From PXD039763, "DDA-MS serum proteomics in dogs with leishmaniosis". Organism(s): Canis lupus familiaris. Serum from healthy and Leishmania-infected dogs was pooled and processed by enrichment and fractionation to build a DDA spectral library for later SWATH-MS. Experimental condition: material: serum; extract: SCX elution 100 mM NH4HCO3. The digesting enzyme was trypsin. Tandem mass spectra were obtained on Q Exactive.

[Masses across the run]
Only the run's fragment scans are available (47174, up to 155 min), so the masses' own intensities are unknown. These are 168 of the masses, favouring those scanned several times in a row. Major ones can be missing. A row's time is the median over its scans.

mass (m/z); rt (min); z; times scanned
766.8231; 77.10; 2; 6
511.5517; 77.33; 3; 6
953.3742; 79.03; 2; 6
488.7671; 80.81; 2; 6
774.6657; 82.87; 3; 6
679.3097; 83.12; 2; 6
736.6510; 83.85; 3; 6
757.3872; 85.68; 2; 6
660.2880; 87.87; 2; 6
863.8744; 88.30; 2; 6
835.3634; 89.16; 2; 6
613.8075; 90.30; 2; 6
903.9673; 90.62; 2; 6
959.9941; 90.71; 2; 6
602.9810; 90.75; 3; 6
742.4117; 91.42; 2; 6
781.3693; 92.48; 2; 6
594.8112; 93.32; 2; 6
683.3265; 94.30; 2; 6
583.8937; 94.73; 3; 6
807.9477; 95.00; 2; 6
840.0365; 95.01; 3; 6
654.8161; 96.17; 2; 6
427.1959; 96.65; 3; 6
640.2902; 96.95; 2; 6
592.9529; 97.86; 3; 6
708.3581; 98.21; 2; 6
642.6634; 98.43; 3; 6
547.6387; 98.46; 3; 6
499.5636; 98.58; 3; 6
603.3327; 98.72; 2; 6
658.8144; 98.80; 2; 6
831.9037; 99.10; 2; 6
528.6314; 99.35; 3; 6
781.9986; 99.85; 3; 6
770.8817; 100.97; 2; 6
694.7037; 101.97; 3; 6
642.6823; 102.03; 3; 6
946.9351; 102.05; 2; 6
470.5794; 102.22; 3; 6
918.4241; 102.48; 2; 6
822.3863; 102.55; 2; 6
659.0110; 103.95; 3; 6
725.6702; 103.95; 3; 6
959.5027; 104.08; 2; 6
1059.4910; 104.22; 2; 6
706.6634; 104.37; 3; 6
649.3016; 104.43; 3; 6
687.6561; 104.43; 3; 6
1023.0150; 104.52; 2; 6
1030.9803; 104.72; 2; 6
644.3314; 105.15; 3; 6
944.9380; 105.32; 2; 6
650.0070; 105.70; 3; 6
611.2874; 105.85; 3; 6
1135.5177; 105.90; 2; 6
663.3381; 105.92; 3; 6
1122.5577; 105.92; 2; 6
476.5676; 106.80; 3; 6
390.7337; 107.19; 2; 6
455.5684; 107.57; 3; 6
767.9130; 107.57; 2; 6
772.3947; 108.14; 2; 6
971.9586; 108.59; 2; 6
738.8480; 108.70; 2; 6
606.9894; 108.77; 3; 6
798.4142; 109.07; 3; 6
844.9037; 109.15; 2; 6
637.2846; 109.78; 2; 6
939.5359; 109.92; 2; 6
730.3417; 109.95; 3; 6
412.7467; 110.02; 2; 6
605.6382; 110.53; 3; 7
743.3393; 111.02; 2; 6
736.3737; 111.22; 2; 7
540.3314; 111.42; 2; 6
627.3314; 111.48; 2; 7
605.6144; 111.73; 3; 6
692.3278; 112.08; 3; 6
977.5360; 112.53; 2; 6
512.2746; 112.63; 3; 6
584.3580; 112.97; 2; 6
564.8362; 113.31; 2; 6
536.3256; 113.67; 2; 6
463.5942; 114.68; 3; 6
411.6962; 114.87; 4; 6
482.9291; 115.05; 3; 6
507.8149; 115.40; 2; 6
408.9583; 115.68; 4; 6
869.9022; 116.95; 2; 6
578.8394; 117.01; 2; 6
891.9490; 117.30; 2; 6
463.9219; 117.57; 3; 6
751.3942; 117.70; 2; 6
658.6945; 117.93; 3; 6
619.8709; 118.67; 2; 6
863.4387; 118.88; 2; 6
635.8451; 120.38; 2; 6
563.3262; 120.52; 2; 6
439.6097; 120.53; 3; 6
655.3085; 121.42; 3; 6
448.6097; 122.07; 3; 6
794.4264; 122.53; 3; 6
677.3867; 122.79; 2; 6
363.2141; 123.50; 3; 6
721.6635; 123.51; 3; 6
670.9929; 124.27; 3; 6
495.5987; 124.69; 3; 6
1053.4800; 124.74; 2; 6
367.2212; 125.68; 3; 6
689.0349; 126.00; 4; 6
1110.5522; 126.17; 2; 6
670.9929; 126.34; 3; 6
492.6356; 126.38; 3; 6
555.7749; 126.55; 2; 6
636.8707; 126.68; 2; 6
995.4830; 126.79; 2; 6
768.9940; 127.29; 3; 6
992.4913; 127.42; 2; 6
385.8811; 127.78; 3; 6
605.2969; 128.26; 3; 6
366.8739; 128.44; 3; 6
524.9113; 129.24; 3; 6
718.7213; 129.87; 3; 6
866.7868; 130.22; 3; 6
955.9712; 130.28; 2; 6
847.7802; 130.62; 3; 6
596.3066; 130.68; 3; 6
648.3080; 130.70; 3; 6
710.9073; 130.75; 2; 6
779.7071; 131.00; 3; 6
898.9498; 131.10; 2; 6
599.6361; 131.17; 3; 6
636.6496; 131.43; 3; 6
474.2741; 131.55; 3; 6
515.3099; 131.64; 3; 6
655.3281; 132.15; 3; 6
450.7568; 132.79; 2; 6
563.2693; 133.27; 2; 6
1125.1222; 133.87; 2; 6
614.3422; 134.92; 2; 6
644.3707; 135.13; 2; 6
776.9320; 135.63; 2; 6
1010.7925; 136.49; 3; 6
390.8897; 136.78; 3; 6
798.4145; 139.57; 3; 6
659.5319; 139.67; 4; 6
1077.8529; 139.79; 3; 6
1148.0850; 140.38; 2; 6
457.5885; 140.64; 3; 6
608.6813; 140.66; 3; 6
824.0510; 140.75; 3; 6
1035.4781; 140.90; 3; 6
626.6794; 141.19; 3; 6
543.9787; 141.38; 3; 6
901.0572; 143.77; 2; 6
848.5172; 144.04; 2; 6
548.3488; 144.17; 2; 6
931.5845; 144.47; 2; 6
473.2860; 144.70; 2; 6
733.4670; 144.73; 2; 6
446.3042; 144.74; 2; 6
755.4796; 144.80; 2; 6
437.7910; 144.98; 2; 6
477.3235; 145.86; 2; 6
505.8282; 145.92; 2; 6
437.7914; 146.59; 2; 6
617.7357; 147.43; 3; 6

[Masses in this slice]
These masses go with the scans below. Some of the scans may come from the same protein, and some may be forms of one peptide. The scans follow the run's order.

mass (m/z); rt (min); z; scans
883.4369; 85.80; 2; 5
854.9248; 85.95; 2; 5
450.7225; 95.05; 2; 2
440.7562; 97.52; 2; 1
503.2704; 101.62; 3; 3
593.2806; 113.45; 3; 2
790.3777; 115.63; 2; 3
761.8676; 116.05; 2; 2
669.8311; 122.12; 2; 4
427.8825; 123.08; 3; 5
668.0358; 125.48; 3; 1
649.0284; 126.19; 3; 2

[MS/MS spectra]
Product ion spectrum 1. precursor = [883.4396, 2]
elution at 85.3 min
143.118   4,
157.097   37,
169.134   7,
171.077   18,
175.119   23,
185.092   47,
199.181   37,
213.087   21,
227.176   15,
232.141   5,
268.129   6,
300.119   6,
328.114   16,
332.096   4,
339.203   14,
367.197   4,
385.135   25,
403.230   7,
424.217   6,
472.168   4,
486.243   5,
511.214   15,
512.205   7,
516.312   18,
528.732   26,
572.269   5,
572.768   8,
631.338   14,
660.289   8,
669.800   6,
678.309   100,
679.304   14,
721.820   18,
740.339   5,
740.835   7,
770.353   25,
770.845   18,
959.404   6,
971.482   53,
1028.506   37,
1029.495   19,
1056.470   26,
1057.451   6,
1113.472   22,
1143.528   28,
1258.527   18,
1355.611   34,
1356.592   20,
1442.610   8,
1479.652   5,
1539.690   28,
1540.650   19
Peak labels: 175.119 (y1), 403.230 (y3), 516.312 (y4), 631.338 (y5), 971.482 (y8), 486.243 (y8^2), 1143.528 (y9), 572.269 (y9^2), 1355.611 (y11), 678.309 (y11^2), 721.820 (y12^2), 1539.690 (y13), 770.353 (y13^2), 227.176 (b2), 669.800 (y11-NH3^2), 199.181 (a2), 157.097 (internal PS-CO), 185.092 (internal PS), 213.087 (internal PD), 300.119 (internal SPD), 385.135 (internal PDD[Carbamidomethyl]), 472.168 (internal SPDD[Carbamidomethyl])
Hits:
#1 IIPSPDD[Carbamidomethyl]PNEDIVER	likely, 65%
#2 IIPSPDDPNE[Carbamidomethyl]DIVER	long shot, 5%
Source protein: Joining chain of multimeric IgA and IgM (JCHAIN, A0A8C0Q3V1), if the peptide is right

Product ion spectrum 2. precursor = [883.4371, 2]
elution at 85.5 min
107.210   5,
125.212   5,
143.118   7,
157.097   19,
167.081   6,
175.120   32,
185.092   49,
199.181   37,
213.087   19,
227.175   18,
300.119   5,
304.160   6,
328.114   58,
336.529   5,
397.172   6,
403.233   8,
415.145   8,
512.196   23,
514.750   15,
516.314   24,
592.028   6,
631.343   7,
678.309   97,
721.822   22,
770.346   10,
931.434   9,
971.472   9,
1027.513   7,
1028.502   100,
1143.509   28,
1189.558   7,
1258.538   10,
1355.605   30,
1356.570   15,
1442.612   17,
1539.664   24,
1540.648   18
Peak labels: 175.120 (y1), 304.160 (y2), 403.233 (y3), 516.314 (y4), 631.343 (y5), 931.434 (y7), 1028.502 (y8), 514.750 (y8^2), 1143.509 (y9), 1258.538 (y10), 1355.605 (y11), 678.309 (y11^2), 1442.612 (y12), 721.822 (y12^2), 1539.664 (y13), 770.346 (y13^2), 227.175 (b2), 199.181 (a2), 157.097 (internal PS-CO), 167.081 (internal PS-H2O), 185.092 (internal PS), 213.087 (internal PD), 300.119 (internal SPD), 328.114 (internal PDD), 397.172 (internal PSPD), 415.145 (internal SPDD), 512.196 (internal PSPDD)
Hits:
#1 IIPSPDDPNE[Carbamidomethyl]DIVER	likely, 70%
Source protein: Joining chain of multimeric IgA and IgM (JCHAIN, A0A8C0Q3V1), if the peptide is right

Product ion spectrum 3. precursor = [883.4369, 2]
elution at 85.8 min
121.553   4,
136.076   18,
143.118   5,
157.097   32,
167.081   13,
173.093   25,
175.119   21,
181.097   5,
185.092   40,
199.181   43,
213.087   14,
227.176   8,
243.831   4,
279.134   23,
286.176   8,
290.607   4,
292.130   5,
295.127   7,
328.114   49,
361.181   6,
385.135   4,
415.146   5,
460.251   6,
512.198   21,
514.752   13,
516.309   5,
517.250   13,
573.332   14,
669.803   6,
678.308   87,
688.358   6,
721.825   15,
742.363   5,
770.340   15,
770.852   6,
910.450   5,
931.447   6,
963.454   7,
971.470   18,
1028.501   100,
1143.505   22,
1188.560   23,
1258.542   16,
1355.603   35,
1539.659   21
Peak labels: 175.119 (y1), 361.181 (y2), 460.251 (y3), 573.332 (y4), 688.358 (y5), 931.447 (y7), 1028.501 (y8), 514.752 (y8^2), 1143.505 (y9), 1258.542 (y10), 1355.603 (y11), 678.308 (y11^2), 721.825 (y12^2), 770.340 (y13^2), 227.176 (b2), 669.803 (y11-NH3^2), 199.181 (a2), 157.097 (internal PS-CO), 167.081 (internal PS-H2O), 185.092 (internal PS), 213.087 (internal PD), 328.114 (internal PDD), 415.146 (internal SPDD), 512.198 (internal PSPDD)
Hits:
#1 IIPSPDDPNEDIVE[Carbamidomethyl]R	very likely, 90%
Source protein: Joining chain of multimeric IgA and IgM (JCHAIN, A0A8C0Q3V1)

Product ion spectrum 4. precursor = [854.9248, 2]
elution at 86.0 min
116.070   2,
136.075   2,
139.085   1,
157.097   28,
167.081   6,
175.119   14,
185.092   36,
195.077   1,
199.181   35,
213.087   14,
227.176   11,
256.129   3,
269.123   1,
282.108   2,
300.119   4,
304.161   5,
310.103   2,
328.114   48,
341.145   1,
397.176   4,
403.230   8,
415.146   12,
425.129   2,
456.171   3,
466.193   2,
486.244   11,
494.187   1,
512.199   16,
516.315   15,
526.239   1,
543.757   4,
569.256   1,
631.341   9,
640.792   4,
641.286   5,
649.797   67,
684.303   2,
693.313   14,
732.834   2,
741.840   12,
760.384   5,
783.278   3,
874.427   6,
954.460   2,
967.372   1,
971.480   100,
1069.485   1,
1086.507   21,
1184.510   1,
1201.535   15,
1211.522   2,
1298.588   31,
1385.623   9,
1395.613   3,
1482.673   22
Relative to scan 3, the neutral mass is about 57.02 Da lighter. Recurring here: scan 3's b2 and y1. Moved by the same mass: that scan's y2 to 304.161, y3 to 403.230, y4 to 516.315, y5 to 631.341, y7 to 874.427.
Peak labels: 175.119 (y1), 304.161 (y2), 403.230 (y3), 516.315 (y4), 631.341 (y5), 760.384 (y6), 874.427 (y7), 971.480 (y8), 486.244 (y8^2), 1086.507 (y9), 543.757 (y9^2), 1201.535 (y10), 1298.588 (y11), 649.797 (y11^2), 1385.623 (y12), 693.313 (y12^2), 1482.673 (y13), 741.840 (y13^2), 227.176 (b2), 954.460 (y8-NH3), 1069.485 (y9-NH3), 1184.510 (y10-NH3), 640.792 (y11-H2O^2), 641.286 (y11-NH3^2), 684.303 (y12-H2O^2), 732.834 (y13-H2O^2), 199.181 (a2), 157.097 (internal PS-CO), 167.081 (internal PS-H2O), 185.092 (internal PS), 213.087 (internal PD), 282.108 (internal SPD-H2O), 300.119 (internal SPD), 328.114 (internal PDD), 341.145 (internal PNE), 415.146 (internal SPDD), 456.171 (internal DPNE), 512.199 (internal PSPDD), 569.256 (internal PNEDI)
Hits:
#1 IIPSPDDPNEDIVER	near certain, 99%
Source protein: Joining chain of multimeric IgA and IgM (JCHAIN, A0A8C0Q3V1)

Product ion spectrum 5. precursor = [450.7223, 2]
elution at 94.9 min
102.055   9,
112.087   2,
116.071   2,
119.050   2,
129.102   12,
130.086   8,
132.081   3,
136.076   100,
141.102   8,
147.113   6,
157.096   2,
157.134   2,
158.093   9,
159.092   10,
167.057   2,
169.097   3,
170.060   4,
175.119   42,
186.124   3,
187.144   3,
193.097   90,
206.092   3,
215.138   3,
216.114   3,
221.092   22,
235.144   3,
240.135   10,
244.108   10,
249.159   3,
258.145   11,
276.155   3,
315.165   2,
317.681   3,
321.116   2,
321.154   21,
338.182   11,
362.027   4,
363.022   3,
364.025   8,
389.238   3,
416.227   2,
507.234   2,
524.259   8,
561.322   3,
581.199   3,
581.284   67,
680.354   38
Peak labels: 175.119 (y1), 338.182 (y2), 524.259 (y3), 581.284 (y4), 680.354 (y5), 221.092 (b2), 158.093 (y1-NH3), 321.154 (y2-NH3), 507.234 (y3-NH3), 193.097 (a2), 129.102 (internal GV-CO), 157.096 (internal GV), 216.114 (internal GW-CO), 244.108 (internal GW), 112.087 (R-NH3 immonium), 136.076 (Y immonium), 159.092 (W immonium)
Hits:
#1 YGVGWYR	near certain, 99%
Source protein: Dedicator of cytokinesis 5 (DOCK5, A0A8C0P3F0)

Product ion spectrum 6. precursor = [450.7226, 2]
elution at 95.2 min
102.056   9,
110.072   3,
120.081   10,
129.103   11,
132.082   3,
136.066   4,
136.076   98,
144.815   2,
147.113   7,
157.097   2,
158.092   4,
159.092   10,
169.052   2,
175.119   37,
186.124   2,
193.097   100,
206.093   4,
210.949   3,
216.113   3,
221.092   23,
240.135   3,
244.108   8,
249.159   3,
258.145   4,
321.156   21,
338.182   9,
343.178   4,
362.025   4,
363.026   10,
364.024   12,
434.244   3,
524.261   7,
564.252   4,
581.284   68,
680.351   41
Same precursor as scan 5 and at about the same time. The peaks in common include that scan's b2, y1, y2, y3, y4 and y5.
Peak labels: 175.119 (y1), 338.182 (y2), 524.261 (y3), 581.284 (y4), 680.351 (y5), 221.092 (b2), 158.092 (y1-NH3), 321.156 (y2-NH3), 564.252 (y4-NH3), 193.097 (a2), 129.103 (internal GV-CO), 157.097 (internal GV), 216.113 (internal GW-CO), 244.108 (internal GW), 343.178 (internal VGW), 136.076 (Y immonium), 159.092 (W immonium)
Hits:
#1 YGVGWYR	near certain, 99%
Source protein: Dedicator of cytokinesis 5 (DOCK5, A0A8C0P3F0)

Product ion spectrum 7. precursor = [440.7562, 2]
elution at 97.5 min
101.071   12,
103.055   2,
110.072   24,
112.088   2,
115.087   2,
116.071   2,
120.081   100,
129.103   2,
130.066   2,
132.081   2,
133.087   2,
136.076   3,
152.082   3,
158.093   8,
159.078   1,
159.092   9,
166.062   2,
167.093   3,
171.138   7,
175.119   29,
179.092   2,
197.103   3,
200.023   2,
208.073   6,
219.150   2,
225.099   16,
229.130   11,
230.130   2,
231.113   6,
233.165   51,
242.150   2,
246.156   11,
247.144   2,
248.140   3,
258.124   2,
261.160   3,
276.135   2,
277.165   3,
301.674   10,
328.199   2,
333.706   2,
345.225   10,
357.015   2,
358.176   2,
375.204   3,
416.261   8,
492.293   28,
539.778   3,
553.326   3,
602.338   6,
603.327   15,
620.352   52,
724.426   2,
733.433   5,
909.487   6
Peak labels: 175.119 (y1), 246.156 (y2), 345.225 (y3), 492.293 (y4), 620.352 (y5), 733.433 (y6), 261.160 (b2), 158.093 (y1-NH3), 229.130 (y2-NH3), 328.199 (y3-NH3), 603.327 (y5-NH3), 233.165 (a2), 219.150 (internal FV-CO), 242.150 (internal IQ), 247.144 (internal FV), 248.140 (internal QF-CO), 276.135 (internal QF), 375.204 (internal QFV), 101.071 (Q immonium), 112.088 (R-NH3 immonium), 120.081 (F immonium)
Hits:
#1 FIQFVAR	near certain, 99%
Source protein: Thiol proteinase inhibitor (A0A8C0SVC3)

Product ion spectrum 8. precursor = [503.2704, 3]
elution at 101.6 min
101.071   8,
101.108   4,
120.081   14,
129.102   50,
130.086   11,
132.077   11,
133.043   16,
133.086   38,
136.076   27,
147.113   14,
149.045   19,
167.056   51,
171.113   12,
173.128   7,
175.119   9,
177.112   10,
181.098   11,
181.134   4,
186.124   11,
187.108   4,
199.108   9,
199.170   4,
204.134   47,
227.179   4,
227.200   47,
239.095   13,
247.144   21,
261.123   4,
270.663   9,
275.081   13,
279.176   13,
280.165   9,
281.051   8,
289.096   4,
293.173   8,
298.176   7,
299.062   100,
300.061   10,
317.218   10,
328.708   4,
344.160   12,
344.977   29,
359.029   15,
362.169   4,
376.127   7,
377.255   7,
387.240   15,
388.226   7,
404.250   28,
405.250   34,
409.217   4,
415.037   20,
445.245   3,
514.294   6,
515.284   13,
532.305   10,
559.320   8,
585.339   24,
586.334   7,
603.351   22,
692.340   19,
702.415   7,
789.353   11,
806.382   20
Peak labels: 147.113 (y1), 204.134 (y2), 317.218 (y3), 404.250 (y4), 532.305 (y5), 692.340 (y6), 806.382 (y7), 405.250 (b3), 603.351 (b5), 702.415 (b6), 129.102 (y1-H2O), 130.086 (y1-NH3), 186.124 (y2-H2O), 187.108 (y2-NH3), 514.294 (y5-H2O), 515.284 (y5-NH3), 789.353 (y7-NH3), 387.240 (b3-H2O), 388.226 (b3-NH3), 585.339 (b5-H2O), 293.173 (b5-H2O^2), 101.108 (a1), 377.255 (a3), 280.165 (internal PTV-H2O), 298.176 (internal PTV), 344.160 (internal YPT-H2O), 362.169 (internal YPT), 376.127 (internal C[Carbamidomethyl]QS), 101.071 (Q immonium), 133.043 (C(cam) immonium), 136.076 (Y immonium)
Hits:
#1 KIYPTVNC[Carbamidomethyl]QSLGK	near certain, 99%
Source protein: Thiol proteinase inhibitor (A0A8C0SVC3)

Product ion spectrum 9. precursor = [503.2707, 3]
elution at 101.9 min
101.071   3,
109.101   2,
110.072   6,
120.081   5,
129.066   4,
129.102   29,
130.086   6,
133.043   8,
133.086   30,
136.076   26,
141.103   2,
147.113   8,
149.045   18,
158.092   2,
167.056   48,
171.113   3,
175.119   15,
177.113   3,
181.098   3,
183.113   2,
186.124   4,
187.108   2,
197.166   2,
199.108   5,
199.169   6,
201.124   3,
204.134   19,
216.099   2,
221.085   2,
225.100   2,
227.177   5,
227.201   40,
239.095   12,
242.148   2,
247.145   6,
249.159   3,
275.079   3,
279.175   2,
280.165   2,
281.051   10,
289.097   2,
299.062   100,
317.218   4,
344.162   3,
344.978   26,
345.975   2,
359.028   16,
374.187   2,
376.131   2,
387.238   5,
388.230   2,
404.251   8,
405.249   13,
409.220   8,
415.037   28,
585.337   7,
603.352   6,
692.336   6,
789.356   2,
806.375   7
The same precursor as scan 8 and at about the same time. The peaks in common include scan 8's b3, b5, y1, y2, y3, y4, y6 and y7.
Peak labels: 147.113 (y1), 204.134 (y2), 317.218 (y3), 404.251 (y4), 692.336 (y6), 806.375 (y7), 405.249 (b3), 603.352 (b5), 129.102 (y1-H2O), 130.086 (y1-NH3), 186.124 (y2-H2O), 187.108 (y2-NH3), 789.356 (y7-NH3), 387.238 (b3-H2O), 585.337 (b5-H2O), 376.131 (internal C[Carbamidomethyl]QS), 101.071 (Q immonium), 133.043 (C(cam) immonium), 136.076 (Y immonium)
Hits:
#1 KIYPTVNC[Carbamidomethyl]QSLGK	near certain, 99%
Source protein: Thiol proteinase inhibitor (A0A8C0SVC3)

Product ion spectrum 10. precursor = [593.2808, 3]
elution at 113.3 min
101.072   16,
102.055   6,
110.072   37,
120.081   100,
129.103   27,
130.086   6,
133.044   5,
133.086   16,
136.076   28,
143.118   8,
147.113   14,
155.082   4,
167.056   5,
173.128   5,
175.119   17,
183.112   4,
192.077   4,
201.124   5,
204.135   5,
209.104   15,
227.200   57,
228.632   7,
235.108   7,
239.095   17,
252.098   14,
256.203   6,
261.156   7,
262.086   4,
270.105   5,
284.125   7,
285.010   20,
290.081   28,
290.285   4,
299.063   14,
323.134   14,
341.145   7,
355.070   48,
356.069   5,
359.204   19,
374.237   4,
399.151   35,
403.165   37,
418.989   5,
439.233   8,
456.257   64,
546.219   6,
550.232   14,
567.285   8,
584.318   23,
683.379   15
Peak labels: 175.119 (y1), 359.204 (y3), 456.257 (y4), 228.632 (y4^2), 584.318 (y5), 683.379 (y6), 290.081 (b2), 403.165 (b3), 550.232 (b4), 439.233 (y4-NH3), 567.285 (y5-NH3), 133.044 (a1), 262.086 (a2), 155.082 (internal PG), 284.125 (internal PGE), 399.151 (internal PGED), 546.219 (internal PGEDF), 101.072 (Q immonium), 102.055 (E immonium), 120.081 (F immonium)
Hits:
#1 C[Carbamidomethyl]ELFPGEDFVQPPSR	near certain, 99%
Source protein: Thiol proteinase inhibitor (A0A8C0SVC3)

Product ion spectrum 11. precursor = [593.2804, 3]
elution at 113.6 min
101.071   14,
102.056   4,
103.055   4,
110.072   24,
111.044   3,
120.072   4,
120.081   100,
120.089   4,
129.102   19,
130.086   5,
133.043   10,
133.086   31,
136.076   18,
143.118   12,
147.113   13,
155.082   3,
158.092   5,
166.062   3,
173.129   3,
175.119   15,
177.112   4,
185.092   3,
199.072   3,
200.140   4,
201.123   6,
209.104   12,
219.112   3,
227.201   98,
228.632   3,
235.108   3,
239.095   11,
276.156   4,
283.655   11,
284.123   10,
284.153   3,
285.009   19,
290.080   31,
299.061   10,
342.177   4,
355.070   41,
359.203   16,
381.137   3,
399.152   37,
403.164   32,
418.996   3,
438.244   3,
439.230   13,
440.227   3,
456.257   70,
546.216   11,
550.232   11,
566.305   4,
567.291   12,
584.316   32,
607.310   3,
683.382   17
Same precursor as scan 10 and at about the same time. Recurring here: that scan's b3, b4, y1, y3, y4, y4^2, y5 and y6.
Peak labels: 175.119 (y1), 359.203 (y3), 456.257 (y4), 228.632 (y4^2), 584.316 (y5), 683.382 (y6), 290.080 (b2), 403.164 (b3), 550.232 (b4), 158.092 (y1-NH3), 342.177 (y3-NH3), 438.244 (y4-H2O), 439.230 (y4-NH3), 566.305 (y5-H2O), 567.291 (y5-NH3), 283.655 (y5-H2O^2), 133.043 (a1), 155.082 (internal PG), 185.092 (internal PS), 284.123 (internal PGE), 399.152 (internal PGED), 546.216 (internal PGEDF), 101.071 (Q immonium), 102.056 (E immonium), 120.081 (F immonium)
Hits:
#1 C[Carbamidomethyl]ELFPGEDFVQPPSR	near certain, 99%
Source protein: Thiol proteinase inhibitor (A0A8C0SVC3)

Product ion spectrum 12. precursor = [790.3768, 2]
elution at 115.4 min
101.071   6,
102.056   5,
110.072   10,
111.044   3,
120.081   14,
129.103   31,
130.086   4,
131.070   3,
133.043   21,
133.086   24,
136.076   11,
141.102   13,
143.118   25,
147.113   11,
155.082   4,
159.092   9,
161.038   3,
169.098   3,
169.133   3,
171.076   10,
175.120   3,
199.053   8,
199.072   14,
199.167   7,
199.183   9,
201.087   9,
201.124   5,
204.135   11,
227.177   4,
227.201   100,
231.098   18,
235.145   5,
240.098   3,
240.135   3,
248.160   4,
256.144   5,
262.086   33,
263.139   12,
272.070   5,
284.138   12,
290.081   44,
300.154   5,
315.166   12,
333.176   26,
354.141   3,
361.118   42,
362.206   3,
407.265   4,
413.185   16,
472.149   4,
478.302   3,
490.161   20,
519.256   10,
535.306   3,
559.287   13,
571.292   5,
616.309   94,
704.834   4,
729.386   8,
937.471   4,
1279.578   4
Peak labels: 147.113 (y1), 333.176 (y2), 519.256 (y3), 616.309 (y4), 290.081 (b2), 361.118 (b3), 490.161 (b4), 129.103 (y1-H2O), 130.086 (y1-NH3), 315.166 (y2-H2O), 272.070 (b2-H2O), 472.149 (b4-H2O), 133.043 (a1), 262.086 (a2), 201.087 (internal EA), 235.145 (internal VY-CO), 256.144 (internal PW-CO), 263.139 (internal VY), 284.138 (internal PW), 300.154 (internal AEV), 362.206 (internal VYV), 102.056 (E immonium), 136.076 (Y immonium), 159.092 (W immonium)
Hits:
#1 C[Carbamidomethyl]EAEVYVIPWE[Carbamidomethyl]K	likely, 75%
Source protein: Thiol proteinase inhibitor (A0A8C0SVC3), if the peptide is right

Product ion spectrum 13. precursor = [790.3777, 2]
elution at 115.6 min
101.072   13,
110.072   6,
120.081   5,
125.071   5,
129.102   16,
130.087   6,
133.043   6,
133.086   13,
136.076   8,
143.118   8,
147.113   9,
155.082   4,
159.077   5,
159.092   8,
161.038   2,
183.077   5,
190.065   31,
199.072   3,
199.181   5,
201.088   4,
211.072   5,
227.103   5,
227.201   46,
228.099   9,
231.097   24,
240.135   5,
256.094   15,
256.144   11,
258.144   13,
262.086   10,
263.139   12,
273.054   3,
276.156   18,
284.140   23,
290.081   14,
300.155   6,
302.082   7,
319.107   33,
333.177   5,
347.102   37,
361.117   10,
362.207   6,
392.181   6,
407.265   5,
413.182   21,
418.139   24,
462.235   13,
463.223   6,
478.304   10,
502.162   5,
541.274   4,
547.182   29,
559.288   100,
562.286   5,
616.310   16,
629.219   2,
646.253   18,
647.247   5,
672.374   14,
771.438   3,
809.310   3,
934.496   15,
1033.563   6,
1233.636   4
Peak labels: 147.113 (y1), 276.156 (y2), 462.235 (y3), 559.288 (y4), 672.374 (y5), 771.438 (y6), 934.496 (y7), 1033.563 (y8), 1233.636 (y10), 347.102 (b2), 418.139 (b3), 547.182 (b4), 646.253 (b5), 809.310 (b6), 129.102 (y1-H2O), 130.087 (y1-NH3), 258.144 (y2-H2O), 541.274 (y4-H2O), 190.065 (a1), 319.107 (a2), 183.077 (internal EA-H2O), 201.088 (internal EA), 256.144 (internal PW-CO), 263.139 (internal VY), 284.140 (internal PW), 300.155 (internal AEV), 362.207 (internal VYV), 392.181 (internal EVY), 413.182 (internal PWE), 133.043 (C(cam) immonium), 136.076 (Y immonium), 159.092 (W immonium)
Hits:
#1 [Carbamidomethyl]-C[Carbamidomethyl]EAEVYVIPWEK	toss-up, 60%
#2 C[Carbamidomethyl]E[Carbamidomethyl]AEVYVIPWEK	long shot, 25%
Source protein: Thiol proteinase inhibitor (A0A8C0SVC3)

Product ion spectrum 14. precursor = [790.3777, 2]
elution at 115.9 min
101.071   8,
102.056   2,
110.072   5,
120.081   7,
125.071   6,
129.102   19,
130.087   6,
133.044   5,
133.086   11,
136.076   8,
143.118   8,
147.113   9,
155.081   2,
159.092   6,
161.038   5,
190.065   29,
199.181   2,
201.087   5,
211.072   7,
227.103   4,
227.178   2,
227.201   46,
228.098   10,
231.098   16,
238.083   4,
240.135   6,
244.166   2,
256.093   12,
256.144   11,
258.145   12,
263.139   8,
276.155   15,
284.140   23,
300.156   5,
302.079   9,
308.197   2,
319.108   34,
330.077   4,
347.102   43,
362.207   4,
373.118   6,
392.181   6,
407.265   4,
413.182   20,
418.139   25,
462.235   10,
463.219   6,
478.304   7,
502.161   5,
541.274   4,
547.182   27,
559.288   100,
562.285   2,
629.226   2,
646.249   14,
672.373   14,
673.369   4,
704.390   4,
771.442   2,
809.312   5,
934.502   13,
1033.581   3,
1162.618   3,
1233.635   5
Peak labels: 147.113 (y1), 276.155 (y2), 462.235 (y3), 559.288 (y4), 672.373 (y5), 771.442 (y6), 934.502 (y7), 1033.581 (y8), 1162.618 (y9), 347.102 (b2), 418.139 (b3), 547.182 (b4), 646.249 (b5), 809.312 (b6), 129.102 (y1-H2O), 130.087 (y1-NH3), 258.145 (y2-H2O), 541.274 (y4-H2O), 133.044 (a1), 319.108 (a2), 201.087 (internal AE), 256.144 (internal PW-CO), 263.139 (internal VY), 284.140 (internal PW), 300.156 (internal AEV), 362.207 (internal VYV), 392.181 (internal EVY), 413.182 (internal PWE), 463.219 (internal AEVY), 102.056 (E immonium), 136.076 (Y immonium), 159.092 (W immonium)
Hits:
#1 C[Carbamidomethyl]E[Carbamidomethyl]AEVYVIPWEK	toss-up, 45%
#2 [Carbamidomethyl]-C[Carbamidomethyl]EAEVYVIPWEK	toss-up, 45%
Source protein: Thiol proteinase inhibitor (A0A8C0SVC3)

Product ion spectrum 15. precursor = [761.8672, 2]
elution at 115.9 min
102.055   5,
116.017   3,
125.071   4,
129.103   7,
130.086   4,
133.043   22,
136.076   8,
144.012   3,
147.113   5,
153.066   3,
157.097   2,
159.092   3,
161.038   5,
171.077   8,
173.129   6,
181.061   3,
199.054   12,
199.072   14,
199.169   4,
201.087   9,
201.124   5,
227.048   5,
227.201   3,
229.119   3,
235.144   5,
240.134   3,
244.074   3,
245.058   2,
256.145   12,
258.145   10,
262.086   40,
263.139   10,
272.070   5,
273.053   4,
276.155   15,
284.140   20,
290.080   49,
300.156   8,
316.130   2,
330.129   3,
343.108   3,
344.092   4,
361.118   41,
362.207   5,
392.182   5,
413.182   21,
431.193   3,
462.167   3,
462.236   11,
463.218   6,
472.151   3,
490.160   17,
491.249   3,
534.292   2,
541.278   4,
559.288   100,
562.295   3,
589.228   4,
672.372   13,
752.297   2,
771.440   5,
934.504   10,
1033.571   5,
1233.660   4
Peak labels: 147.113 (y1), 276.155 (y2), 462.236 (y3), 559.288 (y4), 672.372 (y5), 771.440 (y6), 934.504 (y7), 1033.571 (y8), 1233.660 (y10), 290.080 (b2), 361.118 (b3), 490.160 (b4), 589.228 (b5), 752.297 (b6), 129.103 (y1-H2O), 130.086 (y1-NH3), 258.145 (y2-H2O), 541.278 (y4-H2O), 272.070 (b2-H2O), 343.108 (b3-H2O), 472.151 (b4-H2O), 133.043 (a1), 262.086 (a2), 462.167 (a4), 201.087 (internal EA), 201.124 (internal EV-CO), 229.119 (internal EV), 235.144 (internal VY-CO), 256.145 (internal PW-CO), 263.139 (internal VY), 284.140 (internal PW), 300.156 (internal AEV), 316.130 (internal WE), 330.129 (internal EAE), 362.207 (internal VYV), 392.182 (internal EVY), 413.182 (internal PWE), 463.218 (internal AEVY), 491.249 (internal EVYV), 102.055 (E immonium), 136.076 (Y immonium), 159.092 (W immonium)
Hits:
#1 C[Carbamidomethyl]EAEVYVIPWEK	near certain, 99%
Source protein: Thiol proteinase inhibitor (A0A8C0SVC3)

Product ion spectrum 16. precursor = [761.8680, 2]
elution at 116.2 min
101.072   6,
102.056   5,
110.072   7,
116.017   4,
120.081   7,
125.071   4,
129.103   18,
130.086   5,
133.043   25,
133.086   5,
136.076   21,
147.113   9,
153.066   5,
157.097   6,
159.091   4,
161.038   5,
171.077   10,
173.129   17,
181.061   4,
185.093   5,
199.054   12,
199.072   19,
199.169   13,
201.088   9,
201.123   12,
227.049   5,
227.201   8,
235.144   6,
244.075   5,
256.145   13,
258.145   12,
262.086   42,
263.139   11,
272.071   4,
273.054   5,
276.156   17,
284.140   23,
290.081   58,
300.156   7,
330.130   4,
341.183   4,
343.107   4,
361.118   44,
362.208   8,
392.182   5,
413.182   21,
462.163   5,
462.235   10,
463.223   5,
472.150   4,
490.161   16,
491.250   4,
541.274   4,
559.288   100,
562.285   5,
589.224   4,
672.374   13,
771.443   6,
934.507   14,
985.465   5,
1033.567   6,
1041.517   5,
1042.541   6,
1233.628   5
The same precursor as scan 15 and at about the same time. Recurring here: that scan's y1, y2, y3, y4, y5, y6, y7 and y8.
Peak labels: 147.113 (y1), 276.156 (y2), 462.235 (y3), 559.288 (y4), 672.374 (y5), 771.443 (y6), 934.507 (y7), 1033.567 (y8), 290.081 (b2), 361.118 (b3), 490.161 (b4), 589.224 (b5), 129.103 (y1-H2O), 130.086 (y1-NH3), 258.145 (y2-H2O), 541.274 (y4-H2O), 272.071 (b2-H2O), 343.107 (b3-H2O), 472.150 (b4-H2O), 133.043 (a1), 262.086 (a2), 462.163 (a4), 201.088 (internal EA), 235.144 (internal VY-CO), 256.145 (internal PW-CO), 263.139 (internal VY), 284.140 (internal PW), 300.156 (internal AEV), 330.130 (internal EAE), 362.208 (internal VYV), 392.182 (internal EVY), 413.182 (internal PWE), 463.223 (internal AEVY), 491.250 (internal EVYV), 102.056 (E immonium), 136.076 (Y immonium), 159.091 (W immonium)
Hits:
#1 C[Carbamidomethyl]EAEVYVIPWEK	near certain, 99%
Source protein: Thiol proteinase inhibitor (A0A8C0SVC3)

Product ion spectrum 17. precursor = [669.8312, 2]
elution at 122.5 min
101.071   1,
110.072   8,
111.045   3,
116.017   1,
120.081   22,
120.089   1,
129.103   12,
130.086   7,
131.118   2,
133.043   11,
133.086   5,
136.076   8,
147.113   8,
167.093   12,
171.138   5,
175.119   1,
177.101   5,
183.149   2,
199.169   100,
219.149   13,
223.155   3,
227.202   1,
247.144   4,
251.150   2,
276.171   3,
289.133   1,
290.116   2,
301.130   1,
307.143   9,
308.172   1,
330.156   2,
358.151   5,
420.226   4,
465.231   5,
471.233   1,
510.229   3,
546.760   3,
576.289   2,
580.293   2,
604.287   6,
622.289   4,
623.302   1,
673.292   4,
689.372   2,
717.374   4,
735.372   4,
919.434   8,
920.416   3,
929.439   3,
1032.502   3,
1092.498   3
Peak labels: 147.113 (y1), 307.143 (y2), 420.226 (y3), 622.289 (y5), 735.372 (y6), 929.439 (y7), 465.231 (y7^2), 1092.498 (y8), 546.760 (y8^2), 247.144 (b2), 604.287 (b4), 717.374 (b5), 919.434 (b7), 1032.502 (b8), 129.103 (y1-H2O), 130.086 (y1-NH3), 289.133 (y2-H2O), 290.116 (y2-NH3), 219.149 (a2), 576.289 (a4), 471.233 (internal YH[Carbamidomethyl]L), 510.229 (internal H[Carbamidomethyl]LSD), 110.072 (H immonium), 120.081 (F immonium), 133.043 (C(cam) immonium), 136.076 (Y immonium)
Hits:
#1 FVYH[Carbamidomethyl]LSDLC[Carbamidomethyl]K	very likely, 90%
Source protein: Joining chain of multimeric IgA and IgM (JCHAIN, A0A8C0Q3V1)

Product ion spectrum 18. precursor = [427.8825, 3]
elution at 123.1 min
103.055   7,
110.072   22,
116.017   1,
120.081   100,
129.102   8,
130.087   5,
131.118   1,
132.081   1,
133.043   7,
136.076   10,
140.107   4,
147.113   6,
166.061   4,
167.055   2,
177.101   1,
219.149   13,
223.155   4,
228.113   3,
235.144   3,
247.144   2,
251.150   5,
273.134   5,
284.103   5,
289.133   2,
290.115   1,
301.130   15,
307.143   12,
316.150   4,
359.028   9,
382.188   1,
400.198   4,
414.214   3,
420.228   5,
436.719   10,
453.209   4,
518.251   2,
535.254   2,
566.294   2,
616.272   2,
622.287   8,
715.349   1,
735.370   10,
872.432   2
Compared with scan 17, the neutral mass is about 57.02 Da lighter. Recurring here: scan 17's b2, y1, y2, y3, y5 and y6. Shifted by that mass, divided by the ion's charge: that scan's y7 to 872.432, y7^2 to 436.719, y8^2 to 518.251.
Peak labels: 147.113 (y1), 307.143 (y2), 420.228 (y3), 535.254 (y4), 622.287 (y5), 735.370 (y6), 872.432 (y7), 436.719 (y7^2), 518.251 (y8^2), 247.144 (b2), 129.102 (y1-H2O), 130.087 (y1-NH3), 289.133 (y2-H2O), 290.115 (y2-NH3), 219.149 (a2), 223.155 (internal HL-CO), 251.150 (internal HL), 273.134 (internal YH-CO), 301.130 (internal YH), 316.150 (internal LSD), 400.198 (internal VYH), 414.214 (internal YHL), 453.209 (internal HLSD), 110.072 (H immonium), 120.081 (F immonium), 133.043 (C(cam) immonium), 136.076 (Y immonium)
Hits:
#1 FVYHLSDLC[Carbamidomethyl]K	near certain, 99%
Source protein: Joining chain of multimeric IgA and IgM (JCHAIN, A0A8C0Q3V1)

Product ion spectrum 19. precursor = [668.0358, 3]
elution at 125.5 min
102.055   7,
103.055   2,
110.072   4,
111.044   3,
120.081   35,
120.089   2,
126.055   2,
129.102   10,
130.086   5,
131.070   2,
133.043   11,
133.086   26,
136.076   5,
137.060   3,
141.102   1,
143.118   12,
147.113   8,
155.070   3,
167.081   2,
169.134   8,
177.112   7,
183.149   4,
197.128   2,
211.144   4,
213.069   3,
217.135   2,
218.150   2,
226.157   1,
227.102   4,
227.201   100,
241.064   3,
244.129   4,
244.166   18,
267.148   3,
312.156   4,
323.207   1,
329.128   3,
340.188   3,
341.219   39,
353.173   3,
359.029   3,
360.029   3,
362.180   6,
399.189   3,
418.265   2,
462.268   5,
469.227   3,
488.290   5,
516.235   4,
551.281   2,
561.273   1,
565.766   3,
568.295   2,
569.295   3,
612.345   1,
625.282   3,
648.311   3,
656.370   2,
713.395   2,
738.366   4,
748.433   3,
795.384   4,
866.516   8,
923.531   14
Peak labels: 147.113 (y1), 218.150 (y2), 418.265 (y4), 612.345 (y5), 713.395 (y6), 923.531 (y8), 462.268 (y8^2), 211.144 (b2), 738.366 (b7), 129.102 (y1-H2O), 130.086 (y1-NH3), 183.149 (a2), 102.055 (E immonium), 110.072 (H immonium)
Hits:
#1 IPVDSPELEVPLTH[Carbamidomethyl]SIAK	toss-up, 40%
Source protein: Thiol proteinase inhibitor (A0A8C0SVC3), if the peptide is right

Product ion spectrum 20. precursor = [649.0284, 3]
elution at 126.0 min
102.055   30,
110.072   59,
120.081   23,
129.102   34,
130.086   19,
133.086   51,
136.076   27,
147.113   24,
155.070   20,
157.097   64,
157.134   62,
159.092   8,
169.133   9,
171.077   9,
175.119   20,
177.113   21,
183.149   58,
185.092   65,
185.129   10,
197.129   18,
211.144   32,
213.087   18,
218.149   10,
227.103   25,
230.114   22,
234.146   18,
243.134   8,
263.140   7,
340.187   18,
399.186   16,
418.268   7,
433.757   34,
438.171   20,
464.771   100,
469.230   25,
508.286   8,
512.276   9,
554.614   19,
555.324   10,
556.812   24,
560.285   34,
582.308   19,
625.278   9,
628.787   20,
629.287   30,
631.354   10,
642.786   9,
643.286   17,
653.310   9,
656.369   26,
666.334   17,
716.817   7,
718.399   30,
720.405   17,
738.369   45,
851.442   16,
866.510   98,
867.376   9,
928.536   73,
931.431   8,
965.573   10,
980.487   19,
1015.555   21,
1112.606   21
Peak labels: 147.113 (y1), 218.149 (y2), 418.268 (y4), 555.324 (y5), 656.369 (y6), 866.510 (y8), 433.757 (y8^2), 965.573 (y9), 211.144 (b2), 512.276 (b5), 738.369 (b7), 851.442 (b8), 980.487 (b9), 129.102 (y1-H2O), 130.086 (y1-NH3), 183.149 (a2), 340.187 (internal PEL), 399.186 (internal PVDS), 469.230 (internal PELE), 625.278 (internal PVDSPE), 102.055 (E immonium), 110.072 (H immonium)
Hits:
#1 IPVDSPELEVPLTHSIAK	near certain, 99%
Source protein: Thiol proteinase inhibitor (A0A8C0SVC3)

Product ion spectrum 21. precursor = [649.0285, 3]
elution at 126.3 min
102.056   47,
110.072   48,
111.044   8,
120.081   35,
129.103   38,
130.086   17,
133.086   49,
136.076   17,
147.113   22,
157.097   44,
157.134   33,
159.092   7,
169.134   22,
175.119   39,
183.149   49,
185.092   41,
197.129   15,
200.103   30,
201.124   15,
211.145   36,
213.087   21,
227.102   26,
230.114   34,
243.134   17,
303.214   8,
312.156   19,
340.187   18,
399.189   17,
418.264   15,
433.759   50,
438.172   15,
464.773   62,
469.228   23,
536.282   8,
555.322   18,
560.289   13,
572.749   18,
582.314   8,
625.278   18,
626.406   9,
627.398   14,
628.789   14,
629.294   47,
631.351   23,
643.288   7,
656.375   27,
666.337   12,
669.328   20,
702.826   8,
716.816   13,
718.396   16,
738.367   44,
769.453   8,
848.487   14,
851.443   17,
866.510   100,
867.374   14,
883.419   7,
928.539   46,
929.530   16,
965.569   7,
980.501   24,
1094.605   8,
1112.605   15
The same precursor as scan 20 and at about the same time. Shared peaks include scan 20's b9, y1, y4, y5, y6, y8, y8^2 and y9.
Peak labels: 147.113 (y1), 418.264 (y4), 555.322 (y5), 656.375 (y6), 769.453 (y7), 866.510 (y8), 433.759 (y8^2), 965.569 (y9), 1094.605 (y10), 211.145 (b2), 738.367 (b7), 851.443 (b8), 980.501 (b9), 129.103 (y1-H2O), 130.086 (y1-NH3), 201.124 (y2-NH3), 848.487 (y8-H2O), 183.149 (a2), 312.156 (internal PVD), 340.187 (internal PEL), 399.189 (internal PVDS), 469.228 (internal PELE), 536.282 (internal PLTHS), 102.056 (E immonium), 110.072 (H immonium)
Hits:
#1 IPVDSPELEVPLTHSIAK	near certain, 99%
Source protein: Thiol proteinase inhibitor (A0A8C0SVC3)

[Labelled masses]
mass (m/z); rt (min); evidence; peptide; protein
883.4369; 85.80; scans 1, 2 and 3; IIPSPDDPNEDIVE[Carbamidomethyl]R; JCHAIN
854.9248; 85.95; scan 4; IIPSPDDPNEDIVER; JCHAIN
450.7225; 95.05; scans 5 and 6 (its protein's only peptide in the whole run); YGVGWYR; DOCK5 (rests on one peptide)
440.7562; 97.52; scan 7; FIQFVAR; Thiol proteinase inhibitor (A0A8C0SVC3)
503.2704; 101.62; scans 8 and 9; KIYPTVNC[Carbamidomethyl]QSLGK; Thiol proteinase inhibitor (A0A8C0SVC3)
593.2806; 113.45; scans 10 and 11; C[Carbamidomethyl]ELFPGEDFVQPPSR; Thiol proteinase inhibitor (A0A8C0SVC3)
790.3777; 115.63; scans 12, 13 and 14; C[Carbamidomethyl]EAEVYVIPWE[Carbamidomethyl]K (uncertain); Thiol proteinase inhibitor (A0A8C0SVC3), if the peptide is right
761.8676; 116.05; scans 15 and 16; C[Carbamidomethyl]EAEVYVIPWEK; Thiol proteinase inhibitor (A0A8C0SVC3)
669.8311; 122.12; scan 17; FVYH[Carbamidomethyl]LSDLC[Carbamidomethyl]K; JCHAIN
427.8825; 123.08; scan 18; FVYHLSDLC[Carbamidomethyl]K; JCHAIN
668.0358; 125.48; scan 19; IPVDSPELEVPLTH[Carbamidomethyl]SIAK (only a guess); Thiol proteinase inhibitor (A0A8C0SVC3), if the peptide is right
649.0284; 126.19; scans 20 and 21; IPVDSPELEVPLTHSIAK; Thiol proteinase inhibitor (A0A8C0SVC3)

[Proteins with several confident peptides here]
- Scans 3, 4, 17 and 18: 2 peptides of Joining chain of multimeric IgA and IgM (JCHAIN, A0A8C0Q3V1). These scans cover residues 46-60 and 85-94 of its 159 residues. Scans 1 and 2 may belong here too.
- Scans 7, 8, 9, 10, 11, 13, 14, 15, 16, 20 and 21: 5 peptides of Thiol proteinase inhibitor (A0A8C0SVC3). These scans cover residues 248-262, 271-288, 318-324 and 351-375 of its 650 residues. Scans 12 and 19 may belong here too.